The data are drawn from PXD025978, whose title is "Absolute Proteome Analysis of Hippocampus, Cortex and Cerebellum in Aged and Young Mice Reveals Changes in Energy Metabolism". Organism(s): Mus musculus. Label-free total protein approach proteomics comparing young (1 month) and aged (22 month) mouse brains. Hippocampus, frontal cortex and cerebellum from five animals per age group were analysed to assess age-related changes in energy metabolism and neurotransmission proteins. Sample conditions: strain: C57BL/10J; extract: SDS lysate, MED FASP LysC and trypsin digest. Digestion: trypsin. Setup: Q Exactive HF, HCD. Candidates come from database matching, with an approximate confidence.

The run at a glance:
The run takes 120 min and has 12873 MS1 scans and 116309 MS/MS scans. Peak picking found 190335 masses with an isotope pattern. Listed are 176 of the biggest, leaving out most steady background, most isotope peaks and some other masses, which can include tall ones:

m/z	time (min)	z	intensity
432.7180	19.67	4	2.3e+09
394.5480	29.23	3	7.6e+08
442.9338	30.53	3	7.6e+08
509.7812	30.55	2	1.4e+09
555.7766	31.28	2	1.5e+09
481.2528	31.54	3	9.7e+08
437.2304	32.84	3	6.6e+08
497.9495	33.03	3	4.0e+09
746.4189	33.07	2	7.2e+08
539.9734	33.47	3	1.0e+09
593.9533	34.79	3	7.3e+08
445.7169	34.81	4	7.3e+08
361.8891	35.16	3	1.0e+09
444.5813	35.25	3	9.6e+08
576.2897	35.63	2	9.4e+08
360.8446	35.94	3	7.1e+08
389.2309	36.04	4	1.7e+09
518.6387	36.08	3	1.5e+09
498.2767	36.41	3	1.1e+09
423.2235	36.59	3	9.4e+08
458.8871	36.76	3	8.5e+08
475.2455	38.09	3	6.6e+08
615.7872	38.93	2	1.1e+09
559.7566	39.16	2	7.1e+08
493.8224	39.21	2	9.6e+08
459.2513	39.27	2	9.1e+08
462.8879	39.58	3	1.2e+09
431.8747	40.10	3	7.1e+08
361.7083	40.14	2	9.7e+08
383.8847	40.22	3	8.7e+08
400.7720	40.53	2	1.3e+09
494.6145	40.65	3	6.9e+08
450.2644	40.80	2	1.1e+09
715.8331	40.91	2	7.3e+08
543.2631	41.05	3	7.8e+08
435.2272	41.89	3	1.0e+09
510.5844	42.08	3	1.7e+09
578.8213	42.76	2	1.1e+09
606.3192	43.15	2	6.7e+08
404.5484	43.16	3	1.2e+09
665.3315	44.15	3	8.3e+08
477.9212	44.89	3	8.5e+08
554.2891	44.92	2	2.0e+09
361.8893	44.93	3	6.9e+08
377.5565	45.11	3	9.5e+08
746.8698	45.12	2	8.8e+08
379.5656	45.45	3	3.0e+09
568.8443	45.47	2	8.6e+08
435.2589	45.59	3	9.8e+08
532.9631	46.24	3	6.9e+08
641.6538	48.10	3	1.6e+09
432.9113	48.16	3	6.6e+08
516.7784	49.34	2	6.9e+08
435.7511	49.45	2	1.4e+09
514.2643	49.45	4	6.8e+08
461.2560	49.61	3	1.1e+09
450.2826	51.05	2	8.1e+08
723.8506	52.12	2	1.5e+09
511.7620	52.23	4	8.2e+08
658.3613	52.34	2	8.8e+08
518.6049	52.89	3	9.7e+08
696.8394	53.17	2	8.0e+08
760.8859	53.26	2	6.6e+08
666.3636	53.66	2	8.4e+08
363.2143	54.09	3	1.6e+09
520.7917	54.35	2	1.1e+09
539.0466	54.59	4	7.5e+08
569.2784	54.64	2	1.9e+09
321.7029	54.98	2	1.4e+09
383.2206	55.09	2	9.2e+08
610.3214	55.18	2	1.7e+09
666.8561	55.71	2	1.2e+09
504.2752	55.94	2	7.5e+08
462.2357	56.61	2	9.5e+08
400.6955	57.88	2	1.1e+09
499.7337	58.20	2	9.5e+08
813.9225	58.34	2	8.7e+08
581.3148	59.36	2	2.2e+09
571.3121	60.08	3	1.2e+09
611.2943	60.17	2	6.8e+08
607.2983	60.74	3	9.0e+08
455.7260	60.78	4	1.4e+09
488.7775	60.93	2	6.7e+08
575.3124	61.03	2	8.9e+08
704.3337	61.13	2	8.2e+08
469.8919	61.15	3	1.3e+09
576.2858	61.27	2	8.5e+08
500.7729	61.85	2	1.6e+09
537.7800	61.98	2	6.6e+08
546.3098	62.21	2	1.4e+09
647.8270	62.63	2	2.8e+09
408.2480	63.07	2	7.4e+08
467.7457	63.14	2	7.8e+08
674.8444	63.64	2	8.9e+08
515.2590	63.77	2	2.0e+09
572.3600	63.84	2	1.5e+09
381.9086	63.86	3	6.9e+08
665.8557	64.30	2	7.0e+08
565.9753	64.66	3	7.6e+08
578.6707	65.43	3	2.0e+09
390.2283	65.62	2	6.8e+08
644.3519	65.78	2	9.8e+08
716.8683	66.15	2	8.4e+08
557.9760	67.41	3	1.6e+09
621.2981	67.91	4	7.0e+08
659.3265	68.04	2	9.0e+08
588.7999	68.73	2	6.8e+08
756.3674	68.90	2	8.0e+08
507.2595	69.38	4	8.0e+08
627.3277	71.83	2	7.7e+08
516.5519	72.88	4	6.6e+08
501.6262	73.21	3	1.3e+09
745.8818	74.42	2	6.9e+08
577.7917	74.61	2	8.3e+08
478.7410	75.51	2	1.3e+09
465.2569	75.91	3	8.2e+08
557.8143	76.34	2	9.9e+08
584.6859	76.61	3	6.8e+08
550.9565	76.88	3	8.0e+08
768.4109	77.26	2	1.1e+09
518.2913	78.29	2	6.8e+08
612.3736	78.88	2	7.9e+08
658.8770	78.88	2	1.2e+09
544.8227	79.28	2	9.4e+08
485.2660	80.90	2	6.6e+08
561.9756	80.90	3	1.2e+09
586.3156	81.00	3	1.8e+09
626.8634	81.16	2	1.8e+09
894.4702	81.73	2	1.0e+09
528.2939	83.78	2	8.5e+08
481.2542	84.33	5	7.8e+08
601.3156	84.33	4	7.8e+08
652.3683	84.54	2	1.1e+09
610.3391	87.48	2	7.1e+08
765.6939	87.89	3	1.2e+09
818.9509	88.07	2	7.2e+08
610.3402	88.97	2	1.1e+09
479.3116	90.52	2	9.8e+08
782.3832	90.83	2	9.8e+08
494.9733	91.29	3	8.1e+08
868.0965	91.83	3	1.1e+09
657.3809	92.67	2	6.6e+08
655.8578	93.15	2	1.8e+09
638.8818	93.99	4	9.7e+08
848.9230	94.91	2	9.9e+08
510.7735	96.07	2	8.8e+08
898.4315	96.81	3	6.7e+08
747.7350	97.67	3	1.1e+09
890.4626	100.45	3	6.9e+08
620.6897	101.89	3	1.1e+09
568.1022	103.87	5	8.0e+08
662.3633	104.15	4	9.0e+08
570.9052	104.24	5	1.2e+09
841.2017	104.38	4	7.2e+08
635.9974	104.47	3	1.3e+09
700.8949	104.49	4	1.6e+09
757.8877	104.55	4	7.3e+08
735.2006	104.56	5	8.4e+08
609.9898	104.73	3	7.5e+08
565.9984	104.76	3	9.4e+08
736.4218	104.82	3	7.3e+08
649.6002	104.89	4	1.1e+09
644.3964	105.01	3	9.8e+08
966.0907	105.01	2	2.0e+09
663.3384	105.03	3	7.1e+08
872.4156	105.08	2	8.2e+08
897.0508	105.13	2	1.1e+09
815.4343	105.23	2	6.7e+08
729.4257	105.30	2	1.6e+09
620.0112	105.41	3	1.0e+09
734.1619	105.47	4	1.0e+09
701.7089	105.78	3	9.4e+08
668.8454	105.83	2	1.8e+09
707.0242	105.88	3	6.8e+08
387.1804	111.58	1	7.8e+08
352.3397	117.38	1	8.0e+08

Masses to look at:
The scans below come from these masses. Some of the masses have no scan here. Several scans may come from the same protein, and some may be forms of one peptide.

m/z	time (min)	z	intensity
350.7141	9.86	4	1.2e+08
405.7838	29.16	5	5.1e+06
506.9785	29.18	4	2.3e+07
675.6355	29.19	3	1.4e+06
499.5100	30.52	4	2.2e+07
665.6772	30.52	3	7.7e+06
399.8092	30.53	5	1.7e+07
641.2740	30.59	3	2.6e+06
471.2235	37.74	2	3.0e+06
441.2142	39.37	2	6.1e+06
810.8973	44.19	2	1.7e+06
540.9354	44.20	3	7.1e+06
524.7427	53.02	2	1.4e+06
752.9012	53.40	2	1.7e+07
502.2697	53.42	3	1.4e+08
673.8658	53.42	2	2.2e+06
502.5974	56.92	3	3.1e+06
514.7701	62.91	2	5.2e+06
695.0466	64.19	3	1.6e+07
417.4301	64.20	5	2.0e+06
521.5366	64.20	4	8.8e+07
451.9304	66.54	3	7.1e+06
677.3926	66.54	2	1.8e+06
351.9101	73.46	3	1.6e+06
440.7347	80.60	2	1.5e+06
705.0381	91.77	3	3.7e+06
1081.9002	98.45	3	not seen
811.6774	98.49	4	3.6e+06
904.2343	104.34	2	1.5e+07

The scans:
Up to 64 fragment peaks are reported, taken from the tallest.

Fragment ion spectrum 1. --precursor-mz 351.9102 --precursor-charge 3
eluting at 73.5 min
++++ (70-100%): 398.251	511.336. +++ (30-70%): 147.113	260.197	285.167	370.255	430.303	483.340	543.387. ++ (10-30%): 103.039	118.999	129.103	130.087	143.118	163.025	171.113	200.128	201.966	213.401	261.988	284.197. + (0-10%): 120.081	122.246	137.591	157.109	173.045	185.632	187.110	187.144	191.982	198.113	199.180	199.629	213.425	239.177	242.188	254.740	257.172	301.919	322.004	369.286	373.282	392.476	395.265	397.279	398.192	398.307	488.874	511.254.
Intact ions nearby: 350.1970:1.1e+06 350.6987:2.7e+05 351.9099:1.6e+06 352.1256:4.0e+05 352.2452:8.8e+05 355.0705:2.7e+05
Best hit: RQLLIGLLK
Assignment confidence: 0.99
Also possible: none
Source protein: Syndetin (Vps50, Q8CI71)
Interpreted peaks:
147.11  y1
260.20  y2
373.28  y3
187.14  y3^2+
430.30  y4
543.39  y5
285.17  b2
398.25  b3
199.63  b3^2+
511.34  b4
129.10  y1-H2O
130.09  y1-NH3
242.19  y2-H2O
257.17  a2
370.26  a3
483.34  a4
143.12  IG-CO internal
171.11  IG internal
284.20  LIG internal
397.28  LLIG internal

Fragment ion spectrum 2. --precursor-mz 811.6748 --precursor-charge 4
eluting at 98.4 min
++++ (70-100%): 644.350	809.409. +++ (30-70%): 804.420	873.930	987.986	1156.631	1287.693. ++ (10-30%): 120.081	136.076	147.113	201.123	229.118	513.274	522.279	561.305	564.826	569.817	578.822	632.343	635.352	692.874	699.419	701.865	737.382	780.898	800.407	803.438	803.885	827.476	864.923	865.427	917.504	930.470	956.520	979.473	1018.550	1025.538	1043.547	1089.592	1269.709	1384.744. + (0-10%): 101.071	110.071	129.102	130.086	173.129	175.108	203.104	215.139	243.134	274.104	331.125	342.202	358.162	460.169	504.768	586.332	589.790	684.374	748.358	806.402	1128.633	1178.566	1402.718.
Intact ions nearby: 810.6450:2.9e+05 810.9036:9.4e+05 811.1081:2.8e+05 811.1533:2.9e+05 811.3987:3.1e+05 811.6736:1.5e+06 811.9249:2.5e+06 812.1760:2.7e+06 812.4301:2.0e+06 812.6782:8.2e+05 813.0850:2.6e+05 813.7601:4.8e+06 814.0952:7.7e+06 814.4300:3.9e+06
Best hit: TTLNRIQESLIDLEGSADPTATLTAAEERK
Assignment confidence: 0.99
Also possible: none
Source protein: Syndetin (Vps50, Q8CI71)
Interpreted peaks:
147.11  y1
561.31  y4
632.34  y5
804.42  y7
917.50  y8
1018.55  y9
1089.59  y10
1287.69  y12
644.35  y12^2+
1402.72  y13
701.87  y13^2+
737.38  y14^2+
780.90  y15^2+
809.41  y16^2+
873.93  y17^2+
930.47  y18^2+
987.99  y19^2+
806.40  y23^3+
203.10  b2
586.33  b5
699.42  b6
827.48  b7
956.52  b8
1043.55  b9
522.28  b9^2+
1156.63  b10
578.82  b10^2+
1269.71  b11
1384.74  b12
692.87  b12^2+
129.10  y1-H2O
130.09  y1-NH3
800.41  y16-H2O^2+
864.92  y17-H2O^2+
865.43  y17-NH3^2+
979.47  y19-NH3^2+
1025.54  b9-H2O
513.27  b9-H2O^2+
569.82  b10-H2O^2+
684.37  b12-NH3^2+
175.11  a2
1128.63  a10
173.13  SL-CO internal
201.12  SL internal
215.14  TL internal
229.12  ID internal
243.13  LE internal
274.10  EGS internal
331.13  GSAD internal
342.20  LID internal
358.16  DLE internal
101.07  imm. Q

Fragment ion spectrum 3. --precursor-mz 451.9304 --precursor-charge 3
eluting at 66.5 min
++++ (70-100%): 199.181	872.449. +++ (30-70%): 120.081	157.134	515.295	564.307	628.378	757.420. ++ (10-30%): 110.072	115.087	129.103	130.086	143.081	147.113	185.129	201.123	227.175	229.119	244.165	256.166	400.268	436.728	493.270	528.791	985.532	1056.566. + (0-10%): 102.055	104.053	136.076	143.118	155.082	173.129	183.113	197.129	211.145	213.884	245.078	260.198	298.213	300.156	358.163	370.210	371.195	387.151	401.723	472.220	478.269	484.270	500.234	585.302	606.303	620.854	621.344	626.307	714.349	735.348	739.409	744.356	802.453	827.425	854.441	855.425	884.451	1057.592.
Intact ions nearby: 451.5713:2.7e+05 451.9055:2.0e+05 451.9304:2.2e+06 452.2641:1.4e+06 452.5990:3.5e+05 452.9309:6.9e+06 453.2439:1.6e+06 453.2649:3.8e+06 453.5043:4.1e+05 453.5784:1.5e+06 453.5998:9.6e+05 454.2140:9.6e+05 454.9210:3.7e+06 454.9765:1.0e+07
Best hit: LLAAIDEIDRPK
Assignment confidence: 0.99
Also possible: none
Source protein: Syndetin (Vps50, Q8CI71)
Interpreted peaks:
147.11  y1
244.17  y2
400.27  y3
515.30  y4
628.38  y5
757.42  y6
872.45  y7
436.73  y7^2+
985.53  y8
493.27  y8^2+
1056.57  y9
528.79  y9^2+
564.31  y10^2+
620.85  y11^2+
227.18  b2
298.21  b3
129.10  y1-H2O
130.09  y1-NH3
739.41  y6-H2O
370.21  y6-H2O^2+
854.44  y7-H2O
855.43  y7-NH3
484.27  y8-H2O^2+
199.18  a2
115.09  AA-CO internal
143.08  AA internal
157.13  LA-CO internal
185.13  LA internal
201.12  ID-CO internal
229.12  ID internal
245.08  DE internal
256.17  LAA internal
300.16  AID internal
358.16  IDE internal
371.20  AAID internal
102.06  imm. E

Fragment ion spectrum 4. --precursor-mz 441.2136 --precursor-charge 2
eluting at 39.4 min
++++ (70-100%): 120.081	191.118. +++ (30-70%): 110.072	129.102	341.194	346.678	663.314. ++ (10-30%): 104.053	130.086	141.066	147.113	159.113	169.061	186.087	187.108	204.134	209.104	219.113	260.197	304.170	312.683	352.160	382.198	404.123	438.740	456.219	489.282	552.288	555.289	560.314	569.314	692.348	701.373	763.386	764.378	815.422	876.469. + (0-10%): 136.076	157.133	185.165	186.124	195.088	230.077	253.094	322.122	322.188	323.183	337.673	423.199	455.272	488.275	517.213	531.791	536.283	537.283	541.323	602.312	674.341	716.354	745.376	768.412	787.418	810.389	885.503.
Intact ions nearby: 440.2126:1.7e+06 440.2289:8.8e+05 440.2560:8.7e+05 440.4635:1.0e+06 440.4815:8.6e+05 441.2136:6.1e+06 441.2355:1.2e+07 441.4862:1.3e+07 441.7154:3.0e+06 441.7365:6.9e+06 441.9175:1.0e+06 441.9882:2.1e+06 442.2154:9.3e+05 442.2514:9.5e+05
Best hit: AFCAGGDIK
Assignment confidence: 0.99
Also possible: none
Source protein: 3-hydroxyisobutyryl-CoA hydrolase, mitochondrial (Hibch, Q8QZS1)
Interpreted peaks:
147.11  y1
260.20  y2
663.31  y7
810.39  y8
219.11  b2
322.12  b3
129.10  y1-H2O
130.09  y1-NH3
191.12  a2
186.09  AGG internal
230.08  GGD internal
120.08  imm. F

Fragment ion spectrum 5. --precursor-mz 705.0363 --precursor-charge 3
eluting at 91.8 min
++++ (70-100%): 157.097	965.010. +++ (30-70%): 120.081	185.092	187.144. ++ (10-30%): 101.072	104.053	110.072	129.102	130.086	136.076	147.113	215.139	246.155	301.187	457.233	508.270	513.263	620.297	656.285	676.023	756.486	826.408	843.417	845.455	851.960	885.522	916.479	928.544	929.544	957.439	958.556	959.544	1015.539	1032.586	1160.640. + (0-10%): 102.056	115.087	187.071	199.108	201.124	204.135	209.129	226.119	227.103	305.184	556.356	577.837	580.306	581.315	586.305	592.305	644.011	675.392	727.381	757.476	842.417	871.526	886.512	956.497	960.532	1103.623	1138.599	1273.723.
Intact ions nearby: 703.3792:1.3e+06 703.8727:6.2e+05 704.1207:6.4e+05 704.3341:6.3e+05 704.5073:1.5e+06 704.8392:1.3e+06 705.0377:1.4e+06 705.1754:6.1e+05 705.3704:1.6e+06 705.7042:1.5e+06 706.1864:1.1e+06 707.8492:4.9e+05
Best hit: SPPESLNDLGAFESLRVPGK
Assignment confidence: 0.99
Also possible: none
Source protein: Syndetin (Vps50, Q8CI71)
Interpreted peaks:
147.11  y1
204.14  y2
301.19  y3
556.36  y5
885.52  y8
1032.59  y9
1103.62  y10
1160.64  y11
1273.72  y12
851.96  y16^2+
916.48  y17^2+
965.01  y18^2+
676.02  y19^3+
185.09  b2
129.10  y1-H2O
130.09  y1-NH3
956.50  y18-NH3^2+
157.10  a2
199.11  PE-CO internal
201.12  SL internal
227.10  PE internal
656.29  PESLND internal
102.06  imm. E
120.08  imm. F

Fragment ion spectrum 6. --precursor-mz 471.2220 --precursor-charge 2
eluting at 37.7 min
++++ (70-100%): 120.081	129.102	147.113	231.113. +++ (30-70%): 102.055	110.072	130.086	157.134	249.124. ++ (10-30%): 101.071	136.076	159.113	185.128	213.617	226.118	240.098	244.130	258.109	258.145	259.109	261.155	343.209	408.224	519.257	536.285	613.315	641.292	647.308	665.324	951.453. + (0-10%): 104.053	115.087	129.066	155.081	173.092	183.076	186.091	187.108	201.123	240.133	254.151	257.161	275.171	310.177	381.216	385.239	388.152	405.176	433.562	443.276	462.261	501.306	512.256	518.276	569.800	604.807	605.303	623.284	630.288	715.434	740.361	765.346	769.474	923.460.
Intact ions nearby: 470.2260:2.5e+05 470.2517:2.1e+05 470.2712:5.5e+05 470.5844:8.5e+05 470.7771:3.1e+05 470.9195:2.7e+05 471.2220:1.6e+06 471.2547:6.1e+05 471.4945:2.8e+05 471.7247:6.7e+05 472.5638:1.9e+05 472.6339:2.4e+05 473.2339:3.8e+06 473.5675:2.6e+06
Best hit: EFEQFNK
Assignment confidence: 0.99
Also possible: none
Source protein: Syndetin (Vps50, Q8CI71)
Interpreted peaks:
147.11  y1
261.16  y2
408.22  y3
536.29  y4
665.32  y5
129.10  y1-H2O
130.09  y1-NH3
244.13  y2-NH3
518.28  y4-H2O
519.26  y4-NH3
647.31  y5-H2O
259.11  b2-H2O
388.15  b3-H2O
102.06  a1
249.12  a2
405.18  FEQ internal
101.07  imm. Q
120.08  imm. F

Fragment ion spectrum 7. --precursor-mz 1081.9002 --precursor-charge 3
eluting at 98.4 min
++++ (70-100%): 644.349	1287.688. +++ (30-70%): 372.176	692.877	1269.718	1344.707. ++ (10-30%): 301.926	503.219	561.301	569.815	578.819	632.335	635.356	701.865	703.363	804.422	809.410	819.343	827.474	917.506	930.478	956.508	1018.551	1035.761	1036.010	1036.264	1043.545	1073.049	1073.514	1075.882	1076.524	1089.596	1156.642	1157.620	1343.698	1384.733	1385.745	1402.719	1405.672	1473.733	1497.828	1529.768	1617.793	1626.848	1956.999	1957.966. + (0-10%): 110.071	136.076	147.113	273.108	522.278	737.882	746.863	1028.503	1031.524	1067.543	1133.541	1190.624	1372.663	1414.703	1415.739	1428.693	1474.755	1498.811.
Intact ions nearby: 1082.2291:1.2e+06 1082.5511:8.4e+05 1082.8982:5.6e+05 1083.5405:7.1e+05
Same neutral mass as scan 2, at another charge and at about the same time. Shared peaks include scan 2's y9, y10, y12, y12^2+, y13, y13^2+, y16^2+ and y18^2+.
Best hit: TTLNRIQESLIDLEGSADPTATLTAAEERK
Assignment confidence: 0.99
Also possible: none
Source protein: Syndetin (Vps50, Q8CI71)
Interpreted peaks:
147.11  y1
561.30  y4
632.34  y5
703.36  y6
804.42  y7
917.51  y8
1018.55  y9
1089.60  y10
1190.62  y11
1287.69  y12
644.35  y12^2+
1402.72  y13
701.87  y13^2+
1473.73  y14
1617.79  y16
809.41  y16^2+
930.48  y18^2+
827.47  b7
956.51  b8
1043.55  b9
522.28  b9^2+
1156.64  b10
578.82  b10^2+
1269.72  b11
635.36  b11^2+
1384.73  b12
692.88  b12^2+
1497.83  b13
1626.85  b14
1957.00  b18
1957.97  y19-NH3
1036.01  y20-NH3^2+
569.82  b10-H2O^2+
1075.88  parent-H2O^3+
1385.75  b12 isotope

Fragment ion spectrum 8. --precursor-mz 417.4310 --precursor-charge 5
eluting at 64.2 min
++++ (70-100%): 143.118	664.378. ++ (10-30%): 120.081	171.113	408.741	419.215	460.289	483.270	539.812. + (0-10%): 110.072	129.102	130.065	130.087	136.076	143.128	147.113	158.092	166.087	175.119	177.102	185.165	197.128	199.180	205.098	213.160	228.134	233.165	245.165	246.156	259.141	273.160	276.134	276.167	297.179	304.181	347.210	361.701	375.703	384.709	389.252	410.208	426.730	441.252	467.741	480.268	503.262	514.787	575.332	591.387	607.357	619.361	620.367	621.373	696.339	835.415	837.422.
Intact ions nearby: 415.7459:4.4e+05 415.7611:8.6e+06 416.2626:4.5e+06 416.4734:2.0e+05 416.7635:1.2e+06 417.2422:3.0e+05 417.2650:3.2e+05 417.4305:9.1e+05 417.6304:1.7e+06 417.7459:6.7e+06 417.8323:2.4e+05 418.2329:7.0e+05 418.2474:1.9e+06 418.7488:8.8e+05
Best hit: RVSHIEDPALIRWTYAR
Assignment confidence: 0.99
Also possible: none
Source protein: NADH dehydrogenase [ubiquinone] 1 beta subcomplex subunit 4 (Ndufb4, Q9CQC7)
Interpreted peaks:
175.12  y1
246.16  y2
426.73  y6^2+
483.27  y7^2+
539.81  y8^2+
575.33  y9^2+
480.27  b4
297.18  b5^2+
361.70  b6^2+
837.42  b7
419.22  b7^2+
467.74  b8^2+
503.26  b9^2+
158.09  y1-NH3
835.42  y6-NH3
120.08  b2-NH3^2+
410.21  b7-H2O^2+
110.07  imm. H
136.08  imm. Y

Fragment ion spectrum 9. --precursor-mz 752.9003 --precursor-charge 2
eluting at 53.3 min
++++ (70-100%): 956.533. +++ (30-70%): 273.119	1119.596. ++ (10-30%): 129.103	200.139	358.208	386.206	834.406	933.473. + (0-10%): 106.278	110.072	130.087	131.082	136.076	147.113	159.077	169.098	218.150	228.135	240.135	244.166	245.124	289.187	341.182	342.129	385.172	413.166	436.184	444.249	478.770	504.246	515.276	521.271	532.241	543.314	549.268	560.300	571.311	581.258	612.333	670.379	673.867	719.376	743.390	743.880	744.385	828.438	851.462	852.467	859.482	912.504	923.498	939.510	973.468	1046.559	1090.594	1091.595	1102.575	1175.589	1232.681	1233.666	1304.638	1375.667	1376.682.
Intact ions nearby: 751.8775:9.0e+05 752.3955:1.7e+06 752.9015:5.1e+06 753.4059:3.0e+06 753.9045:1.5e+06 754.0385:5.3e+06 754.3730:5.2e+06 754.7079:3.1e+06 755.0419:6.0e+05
Best hit: SANIYPNFRPTPK
Assignment confidence: 0.99
Also possible: none
Source protein: NADH dehydrogenase [ubiquinone] 1 beta subcomplex subunit 4 (Ndufb4, Q9CQC7)
Interpreted peaks:
147.11  y1
244.17  y2
859.48  y7
956.53  y8
478.77  y8^2+
1119.60  y9
560.30  y9^2+
1232.68  y10
673.87  y11^2+
159.08  b2
273.12  b3
386.21  b4
549.27  b5
129.10  y1-H2O
130.09  y1-NH3
939.51  y8-NH3
1102.58  y9-NH3
532.24  b5-NH3
131.08  a2
245.12  a3
358.21  a4
521.27  a5
744.39  parent-NH3^2+
200.14  NI-CO internal
228.14  NI internal
515.28  PNFR internal
136.08  imm. Y

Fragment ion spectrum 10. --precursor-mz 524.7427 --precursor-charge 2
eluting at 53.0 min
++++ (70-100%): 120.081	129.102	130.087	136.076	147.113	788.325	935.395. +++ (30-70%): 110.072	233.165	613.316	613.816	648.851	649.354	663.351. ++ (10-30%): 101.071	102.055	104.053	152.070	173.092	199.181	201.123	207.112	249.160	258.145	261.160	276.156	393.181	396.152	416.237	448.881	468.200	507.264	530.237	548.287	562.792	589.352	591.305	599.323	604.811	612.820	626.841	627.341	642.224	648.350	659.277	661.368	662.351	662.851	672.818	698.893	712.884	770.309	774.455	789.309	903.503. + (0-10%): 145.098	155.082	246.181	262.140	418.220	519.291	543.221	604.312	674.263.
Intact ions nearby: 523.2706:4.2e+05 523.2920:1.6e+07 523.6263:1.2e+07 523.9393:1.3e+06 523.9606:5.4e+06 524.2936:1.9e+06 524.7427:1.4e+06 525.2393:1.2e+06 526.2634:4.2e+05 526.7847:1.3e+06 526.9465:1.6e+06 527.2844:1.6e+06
Best hit: IFEEHMDK
Assignment confidence: 0.99
Also possible: none
Source protein: 3-hydroxyisobutyryl-CoA hydrolase, mitochondrial (Hibch, Q8QZS1)
Interpreted peaks:
147.11  y1
262.14  y2
393.18  y3
530.24  y4
659.28  y5
788.33  y6
935.40  y7
468.20  y7^2+
261.16  b2
129.10  y1-H2O
130.09  y1-NH3
770.31  y6-H2O
233.17  a2
396.15  EEH internal
543.22  FEEH internal
102.06  imm. E
104.05  imm. M
110.07  imm. H
120.08  imm. F

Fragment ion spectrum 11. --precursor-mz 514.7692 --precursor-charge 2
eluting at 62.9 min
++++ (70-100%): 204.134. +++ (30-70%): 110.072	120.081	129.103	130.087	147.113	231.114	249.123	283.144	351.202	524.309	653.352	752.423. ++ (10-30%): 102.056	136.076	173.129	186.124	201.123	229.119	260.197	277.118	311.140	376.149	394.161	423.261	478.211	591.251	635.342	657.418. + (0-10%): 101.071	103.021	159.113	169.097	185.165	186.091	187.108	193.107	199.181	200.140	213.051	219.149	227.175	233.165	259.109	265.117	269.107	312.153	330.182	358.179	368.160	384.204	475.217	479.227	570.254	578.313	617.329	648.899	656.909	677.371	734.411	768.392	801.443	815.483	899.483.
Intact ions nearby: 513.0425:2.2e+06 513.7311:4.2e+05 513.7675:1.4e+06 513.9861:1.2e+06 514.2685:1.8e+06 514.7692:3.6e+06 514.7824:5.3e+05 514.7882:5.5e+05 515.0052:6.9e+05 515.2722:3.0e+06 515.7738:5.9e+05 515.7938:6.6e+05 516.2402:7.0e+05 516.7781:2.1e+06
Best hit: EFVETYIK
Assignment confidence: 0.99
Also possible: none
Source protein: Syndetin (Vps50, Q8CI71)
Interpreted peaks:
147.11  y1
260.20  y2
423.26  y3
524.31  y4
653.35  y5
752.42  y6
899.48  y7
277.12  b2
129.10  y1-H2O
130.09  y1-NH3
635.34  y5-H2O
734.41  y6-H2O
259.11  b2-H2O
358.18  b3-H2O
102.06  a1
249.12  a2
201.12  VE-CO internal
229.12  VE internal
265.12  TY internal
376.15  ETY-H2O internal
394.16  ETY internal
120.08  imm. F
136.08  imm. Y

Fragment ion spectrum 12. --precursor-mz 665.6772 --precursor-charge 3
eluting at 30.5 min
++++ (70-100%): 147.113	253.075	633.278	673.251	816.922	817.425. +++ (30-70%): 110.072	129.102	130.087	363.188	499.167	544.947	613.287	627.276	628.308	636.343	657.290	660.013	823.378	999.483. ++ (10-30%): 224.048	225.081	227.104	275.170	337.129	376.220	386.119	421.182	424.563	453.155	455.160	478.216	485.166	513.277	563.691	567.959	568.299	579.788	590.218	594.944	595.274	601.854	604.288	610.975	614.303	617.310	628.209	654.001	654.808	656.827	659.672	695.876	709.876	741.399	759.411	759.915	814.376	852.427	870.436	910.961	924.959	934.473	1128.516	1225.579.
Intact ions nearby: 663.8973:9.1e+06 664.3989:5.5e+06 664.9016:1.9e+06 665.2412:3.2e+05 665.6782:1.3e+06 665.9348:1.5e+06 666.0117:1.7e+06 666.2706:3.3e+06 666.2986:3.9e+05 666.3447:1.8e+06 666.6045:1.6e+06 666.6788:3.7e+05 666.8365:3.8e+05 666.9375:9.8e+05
Best hit: GRDVHRAGIATHFVDSEK
Assignment confidence: 0.90
Also possible: none
Source protein: 3-hydroxyisobutyryl-CoA hydrolase, mitochondrial (Hibch, Q8QZS1)
Interpreted peaks:
147.11  y1
363.19  y3
478.22  y4
636.34  b12^2+
709.88  b13^2+
759.41  b14^2+
816.92  b15^2+
924.96  b17^2+
129.10  y1-H2O
130.09  y1-NH3
659.67  parent-H2O^3+
110.07  imm. H
759.92  b14^2+ isotope
817.43  b15^2+ isotope

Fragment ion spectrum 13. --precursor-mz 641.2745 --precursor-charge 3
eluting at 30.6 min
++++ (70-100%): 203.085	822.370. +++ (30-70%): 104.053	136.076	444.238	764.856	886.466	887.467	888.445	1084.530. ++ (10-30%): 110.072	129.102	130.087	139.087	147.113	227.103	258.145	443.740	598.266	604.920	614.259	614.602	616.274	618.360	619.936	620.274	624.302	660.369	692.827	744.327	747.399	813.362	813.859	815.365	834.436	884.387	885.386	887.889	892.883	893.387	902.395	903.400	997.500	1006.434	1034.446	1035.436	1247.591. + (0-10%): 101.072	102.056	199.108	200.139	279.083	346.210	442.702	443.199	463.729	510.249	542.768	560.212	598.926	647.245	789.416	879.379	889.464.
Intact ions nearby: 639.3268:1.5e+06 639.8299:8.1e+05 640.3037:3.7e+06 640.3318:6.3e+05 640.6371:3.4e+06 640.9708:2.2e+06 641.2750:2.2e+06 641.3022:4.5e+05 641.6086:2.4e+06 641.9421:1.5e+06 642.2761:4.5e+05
Best hit: unknown
Seems to contain ions of: ERNTDQASMPENTVAQK, charge 3, m/z 640.30; its peaks: y1 147.11, y3 346.21, y6 660.37, b6 744.33, y7 789.42, b7 815.37, y8 886.47, b8 902.40

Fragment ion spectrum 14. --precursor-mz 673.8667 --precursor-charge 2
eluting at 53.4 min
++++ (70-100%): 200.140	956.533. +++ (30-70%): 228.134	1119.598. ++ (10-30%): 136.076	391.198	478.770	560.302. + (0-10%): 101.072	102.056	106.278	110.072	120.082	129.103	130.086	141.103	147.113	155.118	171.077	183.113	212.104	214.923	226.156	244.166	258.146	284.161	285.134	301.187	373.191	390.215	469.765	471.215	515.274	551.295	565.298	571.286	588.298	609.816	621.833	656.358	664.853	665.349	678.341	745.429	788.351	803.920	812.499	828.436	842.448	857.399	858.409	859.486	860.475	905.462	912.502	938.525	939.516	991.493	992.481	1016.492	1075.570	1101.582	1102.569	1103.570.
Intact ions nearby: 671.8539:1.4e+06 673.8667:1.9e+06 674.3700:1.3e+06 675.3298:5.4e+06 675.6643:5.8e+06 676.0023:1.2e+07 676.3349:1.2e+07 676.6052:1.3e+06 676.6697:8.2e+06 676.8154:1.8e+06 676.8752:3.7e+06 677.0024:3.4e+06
Compared with scan 9, this peptide measures about 158.07 Da lighter. The two peak together, so the shorter may have broken off the longer in the ion source. Recurring here: scan 9's y1, y2, y7, y8, y8^2+, y9 and y9^2+. Moved by the same mass: that scan's b4 to 228.13 (b2 here), b5 to 391.20 (b3 here).
Best hit: NIYPNFRPTPK
Assignment confidence: 0.99
Also possible: none
Source protein: NADH dehydrogenase [ubiquinone] 1 beta subcomplex subunit 4 (Ndufb4, Q9CQC7)
Interpreted peaks:
147.11  y1
244.17  y2
859.49  y7
956.53  y8
478.77  y8^2+
1119.60  y9
560.30  y9^2+
228.13  b2
391.20  b3
905.46  b7
1103.57  b9
129.10  y1-H2O
130.09  y1-NH3
226.16  y2-H2O
842.45  y7-NH3
938.53  y8-H2O
469.77  y8-H2O^2+
1101.58  y9-H2O
1102.57  y9-NH3
551.30  y9-H2O^2+
373.19  b3-H2O
200.14  a2
1075.57  a9
665.35  parent-NH3^2+
212.10  PN internal
515.27  PNFR internal
120.08  imm. F
136.08  imm. Y

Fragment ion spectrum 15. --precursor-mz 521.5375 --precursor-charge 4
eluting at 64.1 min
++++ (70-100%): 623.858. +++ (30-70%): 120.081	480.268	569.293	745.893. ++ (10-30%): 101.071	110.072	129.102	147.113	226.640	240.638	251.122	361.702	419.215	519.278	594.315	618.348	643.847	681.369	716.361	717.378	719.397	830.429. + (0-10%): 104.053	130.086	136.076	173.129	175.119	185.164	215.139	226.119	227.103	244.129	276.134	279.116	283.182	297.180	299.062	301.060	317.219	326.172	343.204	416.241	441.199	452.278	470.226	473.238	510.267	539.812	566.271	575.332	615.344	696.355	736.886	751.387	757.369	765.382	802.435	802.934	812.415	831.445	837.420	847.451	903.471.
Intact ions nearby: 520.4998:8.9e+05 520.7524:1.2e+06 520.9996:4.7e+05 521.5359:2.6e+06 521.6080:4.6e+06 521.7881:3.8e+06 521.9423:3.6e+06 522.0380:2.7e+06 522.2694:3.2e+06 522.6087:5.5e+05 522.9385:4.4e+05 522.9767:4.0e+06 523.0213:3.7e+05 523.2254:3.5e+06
The same neutral mass as scan 8, in a different charge state and at about the same time. Recurring here: that scan's b4, b5^2+, b6^2+, b7, b7^2+, y1, y8^2+ and y9^2+.
Best hit: RVSHIEDPALIRWTYAR
Assignment confidence: 0.99
Also possible: none
Source protein: NADH dehydrogenase [ubiquinone] 1 beta subcomplex subunit 4 (Ndufb4, Q9CQC7)
Interpreted peaks:
175.12  y1
510.27  y4
539.81  y8^2+
575.33  y9^2+
623.86  y10^2+
416.24  y10^3+
681.37  y11^2+
745.89  y12^2+
802.44  y13^2+
480.27  b4
240.64  b4^2+
297.18  b5^2+
361.70  b6^2+
837.42  b7
419.22  b7^2+
615.34  y10-NH3^2+
736.89  y12-H2O^2+
120.08  b2-NH3^2+
110.07  imm. H
136.08  imm. Y
802.93  y13^2+ isotope
Probably co-isolated: KDPEVFQTVSDGLK, charge 3, m/z 521.61; its peaks: y1 147.11, b2 244.13, y3 317.22, b4 470.23, y5 519.28, b5 569.29, y6 618.35, b6 716.36, y7 719.40, y8 847.45

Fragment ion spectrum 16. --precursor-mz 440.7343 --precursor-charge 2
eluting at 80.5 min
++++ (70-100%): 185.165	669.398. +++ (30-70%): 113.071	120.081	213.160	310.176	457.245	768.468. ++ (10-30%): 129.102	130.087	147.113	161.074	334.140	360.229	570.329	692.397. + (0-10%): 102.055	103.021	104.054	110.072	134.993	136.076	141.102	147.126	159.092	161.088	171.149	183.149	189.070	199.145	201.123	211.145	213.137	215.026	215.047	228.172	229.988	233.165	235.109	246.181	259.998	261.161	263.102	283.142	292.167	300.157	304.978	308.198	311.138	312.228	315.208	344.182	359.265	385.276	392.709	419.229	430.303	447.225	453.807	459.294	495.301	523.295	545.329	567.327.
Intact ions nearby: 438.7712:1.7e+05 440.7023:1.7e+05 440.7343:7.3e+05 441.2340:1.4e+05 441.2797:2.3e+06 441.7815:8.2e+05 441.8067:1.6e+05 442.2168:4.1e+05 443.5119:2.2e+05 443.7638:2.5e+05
Best hit: GMFDALVK
Assignment confidence: 0.99
Also possible: none
Source protein: Solute carrier family 25 member 32 (Slc25a32, Q8BMG8)
Interpreted peaks:
147.11  y1
246.18  y2
359.27  y3
430.30  y4
545.33  y5
692.40  y6
189.07  b2
129.10  y1-H2O
130.09  y1-NH3
228.17  y2-H2O
161.07  a2
300.16  DAL internal
334.14  FDA internal
447.23  FDAL internal
104.05  imm. M
120.08  imm. F
Probably co-isolated: IVVLFYK, charge 2, m/z 441.28; its peaks: b2 213.16, y2 310.18, b3 312.23, y3 457.25, y4 570.33, y5 669.40, y6 768.47

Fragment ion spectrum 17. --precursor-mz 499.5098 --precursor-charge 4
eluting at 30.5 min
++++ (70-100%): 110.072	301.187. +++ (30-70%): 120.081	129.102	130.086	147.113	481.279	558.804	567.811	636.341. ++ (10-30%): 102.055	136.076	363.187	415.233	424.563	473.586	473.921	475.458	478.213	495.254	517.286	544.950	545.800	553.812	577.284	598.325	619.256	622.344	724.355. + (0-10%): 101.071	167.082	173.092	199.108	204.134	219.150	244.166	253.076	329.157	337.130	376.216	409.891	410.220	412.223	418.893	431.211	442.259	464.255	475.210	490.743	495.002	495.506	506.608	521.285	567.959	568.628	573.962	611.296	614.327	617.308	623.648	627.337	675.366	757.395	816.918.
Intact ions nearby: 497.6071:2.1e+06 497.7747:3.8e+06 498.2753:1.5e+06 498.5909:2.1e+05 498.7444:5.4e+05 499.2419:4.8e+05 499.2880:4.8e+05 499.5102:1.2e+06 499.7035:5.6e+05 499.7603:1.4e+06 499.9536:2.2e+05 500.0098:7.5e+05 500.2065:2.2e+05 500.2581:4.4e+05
The same neutral mass as scan 12, in a different charge state and at about the same time. Shared peaks include scan 12's b12^2+, b15^2+, y1, y3 and y4.
Best hit: GRDVHRAGIATHFVDSEK
Assignment confidence: 0.99
Also possible: none
Source protein: 3-hydroxyisobutyryl-CoA hydrolase, mitochondrial (Hibch, Q8QZS1)
Interpreted peaks:
147.11  y1
363.19  y3
478.21  y4
577.28  y5
724.36  y6
431.21  y7^2+
329.16  b3
517.29  b10^2+
567.81  b11^2+
636.34  b12^2+
424.56  b12^3+
473.59  b13^3+
506.61  b14^3+
816.92  b15^2+
544.95  b15^3+
573.96  b16^3+
129.10  y1-H2O
130.09  y1-NH3
173.09  y3-H2O^2+
558.80  b11-H2O^2+
627.34  b12-H2O^2+
495.00  parent-H2O^4+
495.25  parent-NH3^4+
102.06  imm. E
110.07  imm. H
120.08  imm. F
473.92  b13^3+ isotope
495.51  parent-NH3^4+ isotope

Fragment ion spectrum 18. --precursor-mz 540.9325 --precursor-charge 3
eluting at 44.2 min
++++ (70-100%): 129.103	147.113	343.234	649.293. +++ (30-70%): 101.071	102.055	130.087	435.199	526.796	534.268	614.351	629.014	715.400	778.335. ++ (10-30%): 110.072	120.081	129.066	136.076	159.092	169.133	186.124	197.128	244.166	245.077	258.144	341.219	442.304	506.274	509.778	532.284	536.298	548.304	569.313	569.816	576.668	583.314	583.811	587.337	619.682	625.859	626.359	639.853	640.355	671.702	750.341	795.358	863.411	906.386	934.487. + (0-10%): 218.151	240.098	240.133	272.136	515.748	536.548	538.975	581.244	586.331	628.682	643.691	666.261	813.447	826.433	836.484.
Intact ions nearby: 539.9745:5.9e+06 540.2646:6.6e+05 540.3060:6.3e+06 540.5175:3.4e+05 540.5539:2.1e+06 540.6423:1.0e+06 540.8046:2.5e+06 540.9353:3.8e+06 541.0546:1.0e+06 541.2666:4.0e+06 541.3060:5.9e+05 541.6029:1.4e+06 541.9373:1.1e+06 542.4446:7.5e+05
Best hit: RDYVDEQTGDVPVK
Assignment confidence: 0.99
Also possible: none
Source protein: Syndetin (Vps50, Q8CI71)
Interpreted peaks:
147.11  y1
343.23  y3
442.30  y4
614.35  y6
715.40  y7
272.14  b2
435.20  b3
534.27  b4
649.29  b5
778.34  b6
129.10  y1-H2O
130.09  y1-NH3
826.43  y8-NH3
581.24  b10-H2O^2+
506.27  a4
750.34  a6
169.13  VP-CO internal
197.13  VP internal
245.08  DE internal
101.07  imm. Q
102.06  imm. E
136.08  imm. Y

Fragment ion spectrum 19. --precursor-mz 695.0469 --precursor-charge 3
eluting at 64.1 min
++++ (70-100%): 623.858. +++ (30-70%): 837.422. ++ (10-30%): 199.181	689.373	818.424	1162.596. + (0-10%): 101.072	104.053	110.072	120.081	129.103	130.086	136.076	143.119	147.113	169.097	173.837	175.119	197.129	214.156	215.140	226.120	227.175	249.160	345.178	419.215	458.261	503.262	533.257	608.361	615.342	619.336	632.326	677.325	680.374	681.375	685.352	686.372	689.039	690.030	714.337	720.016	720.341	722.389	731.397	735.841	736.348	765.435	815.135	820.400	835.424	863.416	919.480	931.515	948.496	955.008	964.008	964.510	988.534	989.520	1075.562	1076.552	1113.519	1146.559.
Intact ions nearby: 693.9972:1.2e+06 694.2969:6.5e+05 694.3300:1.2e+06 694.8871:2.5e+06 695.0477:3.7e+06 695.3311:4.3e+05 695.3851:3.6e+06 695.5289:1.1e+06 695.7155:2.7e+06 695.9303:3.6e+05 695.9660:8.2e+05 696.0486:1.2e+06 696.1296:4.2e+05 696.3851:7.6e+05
Same neutral mass as scan 8, in a different charge state and at about the same time. Recurring here: that scan's b7, b7^2+, b9^2+ and y1.
Best hit: RVSHIEDPALIRWTYAR
Assignment confidence: 0.90
Also possible: none
Source protein: NADH dehydrogenase [ubiquinone] 1 beta subcomplex subunit 4 (Ndufb4, Q9CQC7)
Interpreted peaks:
175.12  y1
623.86  y10^2+
681.38  y11^2+
964.01  y16^2+
722.39  b6
837.42  b7
419.22  b7^2+
503.26  b9^2+
919.48  b15^2+
955.01  b16^2+
835.42  y6-NH3
948.50  y7-NH3
615.34  y10-NH3^2+
120.08  b2-NH3^2+
820.40  b7-NH3
689.04  parent-H2O^3+
689.37  parent-NH3^3+
169.10  PA internal
199.18  LI-CO internal
227.18  LI internal
110.07  imm. H
136.08  imm. Y
964.51  y16^2+ isotope

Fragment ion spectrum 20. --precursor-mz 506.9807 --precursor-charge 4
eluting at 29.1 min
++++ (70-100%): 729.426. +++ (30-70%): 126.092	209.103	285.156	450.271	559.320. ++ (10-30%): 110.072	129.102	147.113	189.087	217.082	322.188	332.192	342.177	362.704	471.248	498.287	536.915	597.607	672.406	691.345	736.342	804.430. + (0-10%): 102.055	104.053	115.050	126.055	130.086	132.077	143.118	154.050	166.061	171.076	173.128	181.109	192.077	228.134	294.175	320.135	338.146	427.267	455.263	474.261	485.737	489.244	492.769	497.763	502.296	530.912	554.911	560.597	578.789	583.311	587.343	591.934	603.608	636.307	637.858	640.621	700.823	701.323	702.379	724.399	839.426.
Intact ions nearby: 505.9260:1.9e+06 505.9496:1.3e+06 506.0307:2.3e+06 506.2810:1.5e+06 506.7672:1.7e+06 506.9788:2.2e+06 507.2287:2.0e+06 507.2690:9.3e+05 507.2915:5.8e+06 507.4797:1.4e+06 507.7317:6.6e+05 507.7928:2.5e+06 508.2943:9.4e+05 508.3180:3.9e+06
Best hit: SEEAHAEDSVMDHHFRK
Assignment confidence: 0.99
Also possible: none
Source protein: SERPINE1 mRNA-binding protein 1 (Serbp1, Q9CY58)
Interpreted peaks:
147.11  y1
587.34  y4
294.18  y4^2+
724.40  y5
362.70  y5^2+
839.43  y6
485.74  y7^2+
578.79  y9^2+
636.31  y10^2+
700.82  y11^2+
736.34  y12^2+
536.92  y13^3+
560.60  y14^3+
603.61  y15^3+
217.08  b2
129.10  y1-H2O
130.09  y1-NH3
189.09  a2
320.14  EAH-H2O internal
338.15  EAH internal
102.06  imm. E
104.05  imm. M
110.07  imm. H
701.32  y11^2+ isotope

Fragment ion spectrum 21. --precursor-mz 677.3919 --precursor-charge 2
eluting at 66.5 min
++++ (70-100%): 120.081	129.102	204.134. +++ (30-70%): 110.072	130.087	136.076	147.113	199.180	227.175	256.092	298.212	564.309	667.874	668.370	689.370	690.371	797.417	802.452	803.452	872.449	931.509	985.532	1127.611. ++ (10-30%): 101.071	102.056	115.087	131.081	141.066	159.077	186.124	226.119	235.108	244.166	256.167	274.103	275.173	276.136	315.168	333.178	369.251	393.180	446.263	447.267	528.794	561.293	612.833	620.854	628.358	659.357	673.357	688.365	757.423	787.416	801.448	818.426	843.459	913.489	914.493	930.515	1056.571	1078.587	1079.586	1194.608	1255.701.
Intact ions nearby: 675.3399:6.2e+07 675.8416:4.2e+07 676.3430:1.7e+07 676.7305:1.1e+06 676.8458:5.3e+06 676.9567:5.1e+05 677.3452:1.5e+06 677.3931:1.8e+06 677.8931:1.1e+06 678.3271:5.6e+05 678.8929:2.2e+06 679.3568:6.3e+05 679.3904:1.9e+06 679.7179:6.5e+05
Same neutral mass as scan 3, in a different charge state and at about the same time. Shared peaks include that scan's y2, y6, y7, y8, y9, y9^2+, y10^2+ and y11^2+.
Best hit: LLAAIDEIDRPK
Assignment confidence: 0.99
Also possible: none
Source protein: Syndetin (Vps50, Q8CI71)
Interpreted peaks:
147.11  y1
244.17  y2
757.42  y6
872.45  y7
985.53  y8
1056.57  y9
528.79  y9^2+
1127.61  y10
564.31  y10^2+
620.85  y11^2+
227.18  b2
298.21  b3
369.25  b4
129.10  y1-H2O
130.09  y1-NH3
199.18  a2
256.17  LAA internal
102.06  imm. E

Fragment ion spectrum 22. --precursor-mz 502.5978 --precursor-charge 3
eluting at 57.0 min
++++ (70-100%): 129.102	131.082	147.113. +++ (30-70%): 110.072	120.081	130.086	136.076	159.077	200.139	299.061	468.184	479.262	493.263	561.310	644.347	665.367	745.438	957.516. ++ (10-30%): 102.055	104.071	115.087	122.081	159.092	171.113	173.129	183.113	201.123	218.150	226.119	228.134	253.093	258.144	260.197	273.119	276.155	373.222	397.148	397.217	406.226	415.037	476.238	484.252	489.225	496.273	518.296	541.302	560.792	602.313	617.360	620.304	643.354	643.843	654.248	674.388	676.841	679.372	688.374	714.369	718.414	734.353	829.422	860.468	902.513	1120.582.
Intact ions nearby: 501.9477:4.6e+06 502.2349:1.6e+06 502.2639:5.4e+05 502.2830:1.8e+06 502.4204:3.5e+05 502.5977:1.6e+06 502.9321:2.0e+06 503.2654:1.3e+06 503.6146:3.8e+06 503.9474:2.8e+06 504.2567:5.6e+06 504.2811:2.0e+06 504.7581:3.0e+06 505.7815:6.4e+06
Compared with scan 9, this peptide measures about 0.99 Da heavier. Recurring here: scan 9's b2, b3 and y1. Moved by the same mass, divided by the ion's charge: scan 9's y7 to 860.47, y8 to 957.52, y8^2+ to 479.26, y9 to 1120.58, y9^2+ to 560.79.
Best hit: SANIYPN(+0.98)FRPTPK
Assignment confidence: 0.99
Also possible: none
Source protein: NADH dehydrogenase [ubiquinone] 1 beta subcomplex subunit 4 (Ndufb4, Q9CQC7)
Interpreted peaks:
147.11  y1
745.44  y6
373.22  y6^2+
860.47  y7
957.52  y8
479.26  y8^2+
1120.58  y9
560.79  y9^2+
159.08  b2
273.12  b3
129.10  y1-H2O
130.09  y1-NH3
131.08  a2
120.08  imm. F
136.08  imm. Y

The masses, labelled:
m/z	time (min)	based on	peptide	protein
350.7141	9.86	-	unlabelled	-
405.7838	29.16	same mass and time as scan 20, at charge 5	SEEAHAEDSVMDHHFRK	Serbp1
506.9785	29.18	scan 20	SEEAHAEDSVMDHHFRK	Serbp1
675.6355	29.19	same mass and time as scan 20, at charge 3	SEEAHAEDSVMDHHFRK	Serbp1
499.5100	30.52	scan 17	GRDVHRAGIATHFVDSEK	Hibch
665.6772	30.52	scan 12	GRDVHRAGIATHFVDSEK	Hibch
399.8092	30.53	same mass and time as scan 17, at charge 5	GRDVHRAGIATHFVDSEK	Hibch
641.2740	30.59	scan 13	unlabelled	-
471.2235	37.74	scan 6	EFEQFNK	Vps50
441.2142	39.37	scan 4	AFCAGGDIK	Hibch
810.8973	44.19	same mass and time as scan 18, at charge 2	RDYVDEQTGDVPVK	Vps50
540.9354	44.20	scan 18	RDYVDEQTGDVPVK	Vps50
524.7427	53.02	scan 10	IFEEHMDK	Hibch
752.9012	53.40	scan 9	SANIYPNFRPTPK	Ndufb4
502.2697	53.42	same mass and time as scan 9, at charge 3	SANIYPNFRPTPK	Ndufb4
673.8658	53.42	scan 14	NIYPNFRPTPK	Ndufb4
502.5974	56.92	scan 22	SANIYPN(+0.98)FRPTPK	Ndufb4
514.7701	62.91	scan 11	EFVETYIK	Vps50
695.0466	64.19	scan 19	RVSHIEDPALIRWTYAR	Ndufb4
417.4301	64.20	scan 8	RVSHIEDPALIRWTYAR	Ndufb4
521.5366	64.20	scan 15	RVSHIEDPALIRWTYAR	Ndufb4
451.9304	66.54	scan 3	LLAAIDEIDRPK	Vps50
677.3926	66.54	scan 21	LLAAIDEIDRPK	Vps50
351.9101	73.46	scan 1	RQLLIGLLK	Vps50
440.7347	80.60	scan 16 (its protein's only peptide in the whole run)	GMFDALVK	Slc25a32 (rests on one peptide)
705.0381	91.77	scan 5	SPPESLNDLGAFESLRVPGK	Vps50
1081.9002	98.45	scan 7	TTLNRIQESLIDLEGSADPTATLTAAEERK	Vps50
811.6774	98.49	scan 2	TTLNRIQESLIDLEGSADPTATLTAAEERK	Vps50
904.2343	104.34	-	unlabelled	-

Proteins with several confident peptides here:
- Scans 1, 2, 3, 5, 6, 7, 11, 18 and 21: 7 peptides of Syndetin (Vps50, Q8CI71). These scans cover residues 15-34, 164-172, 569-582, 674-703, 822-828, 901-908 and 952-963 of its 964 residues.
- Scans 4, 10, 12 and 17: 3 peptides of 3-hydroxyisobutyryl-CoA hydrolase, mitochondrial (Hibch, Q8QZS1). These scans cover residues 92-100, 203-220 and 259-266 of its 385 residues.
- Scans 8, 9, 14, 15, 19 and 22: 3 peptides of NADH dehydrogenase [ubiquinone] 1 beta subcomplex subunit 4 (Ndufb4, Q9CQC7). These scans cover residues 56-85 of its 129 residues.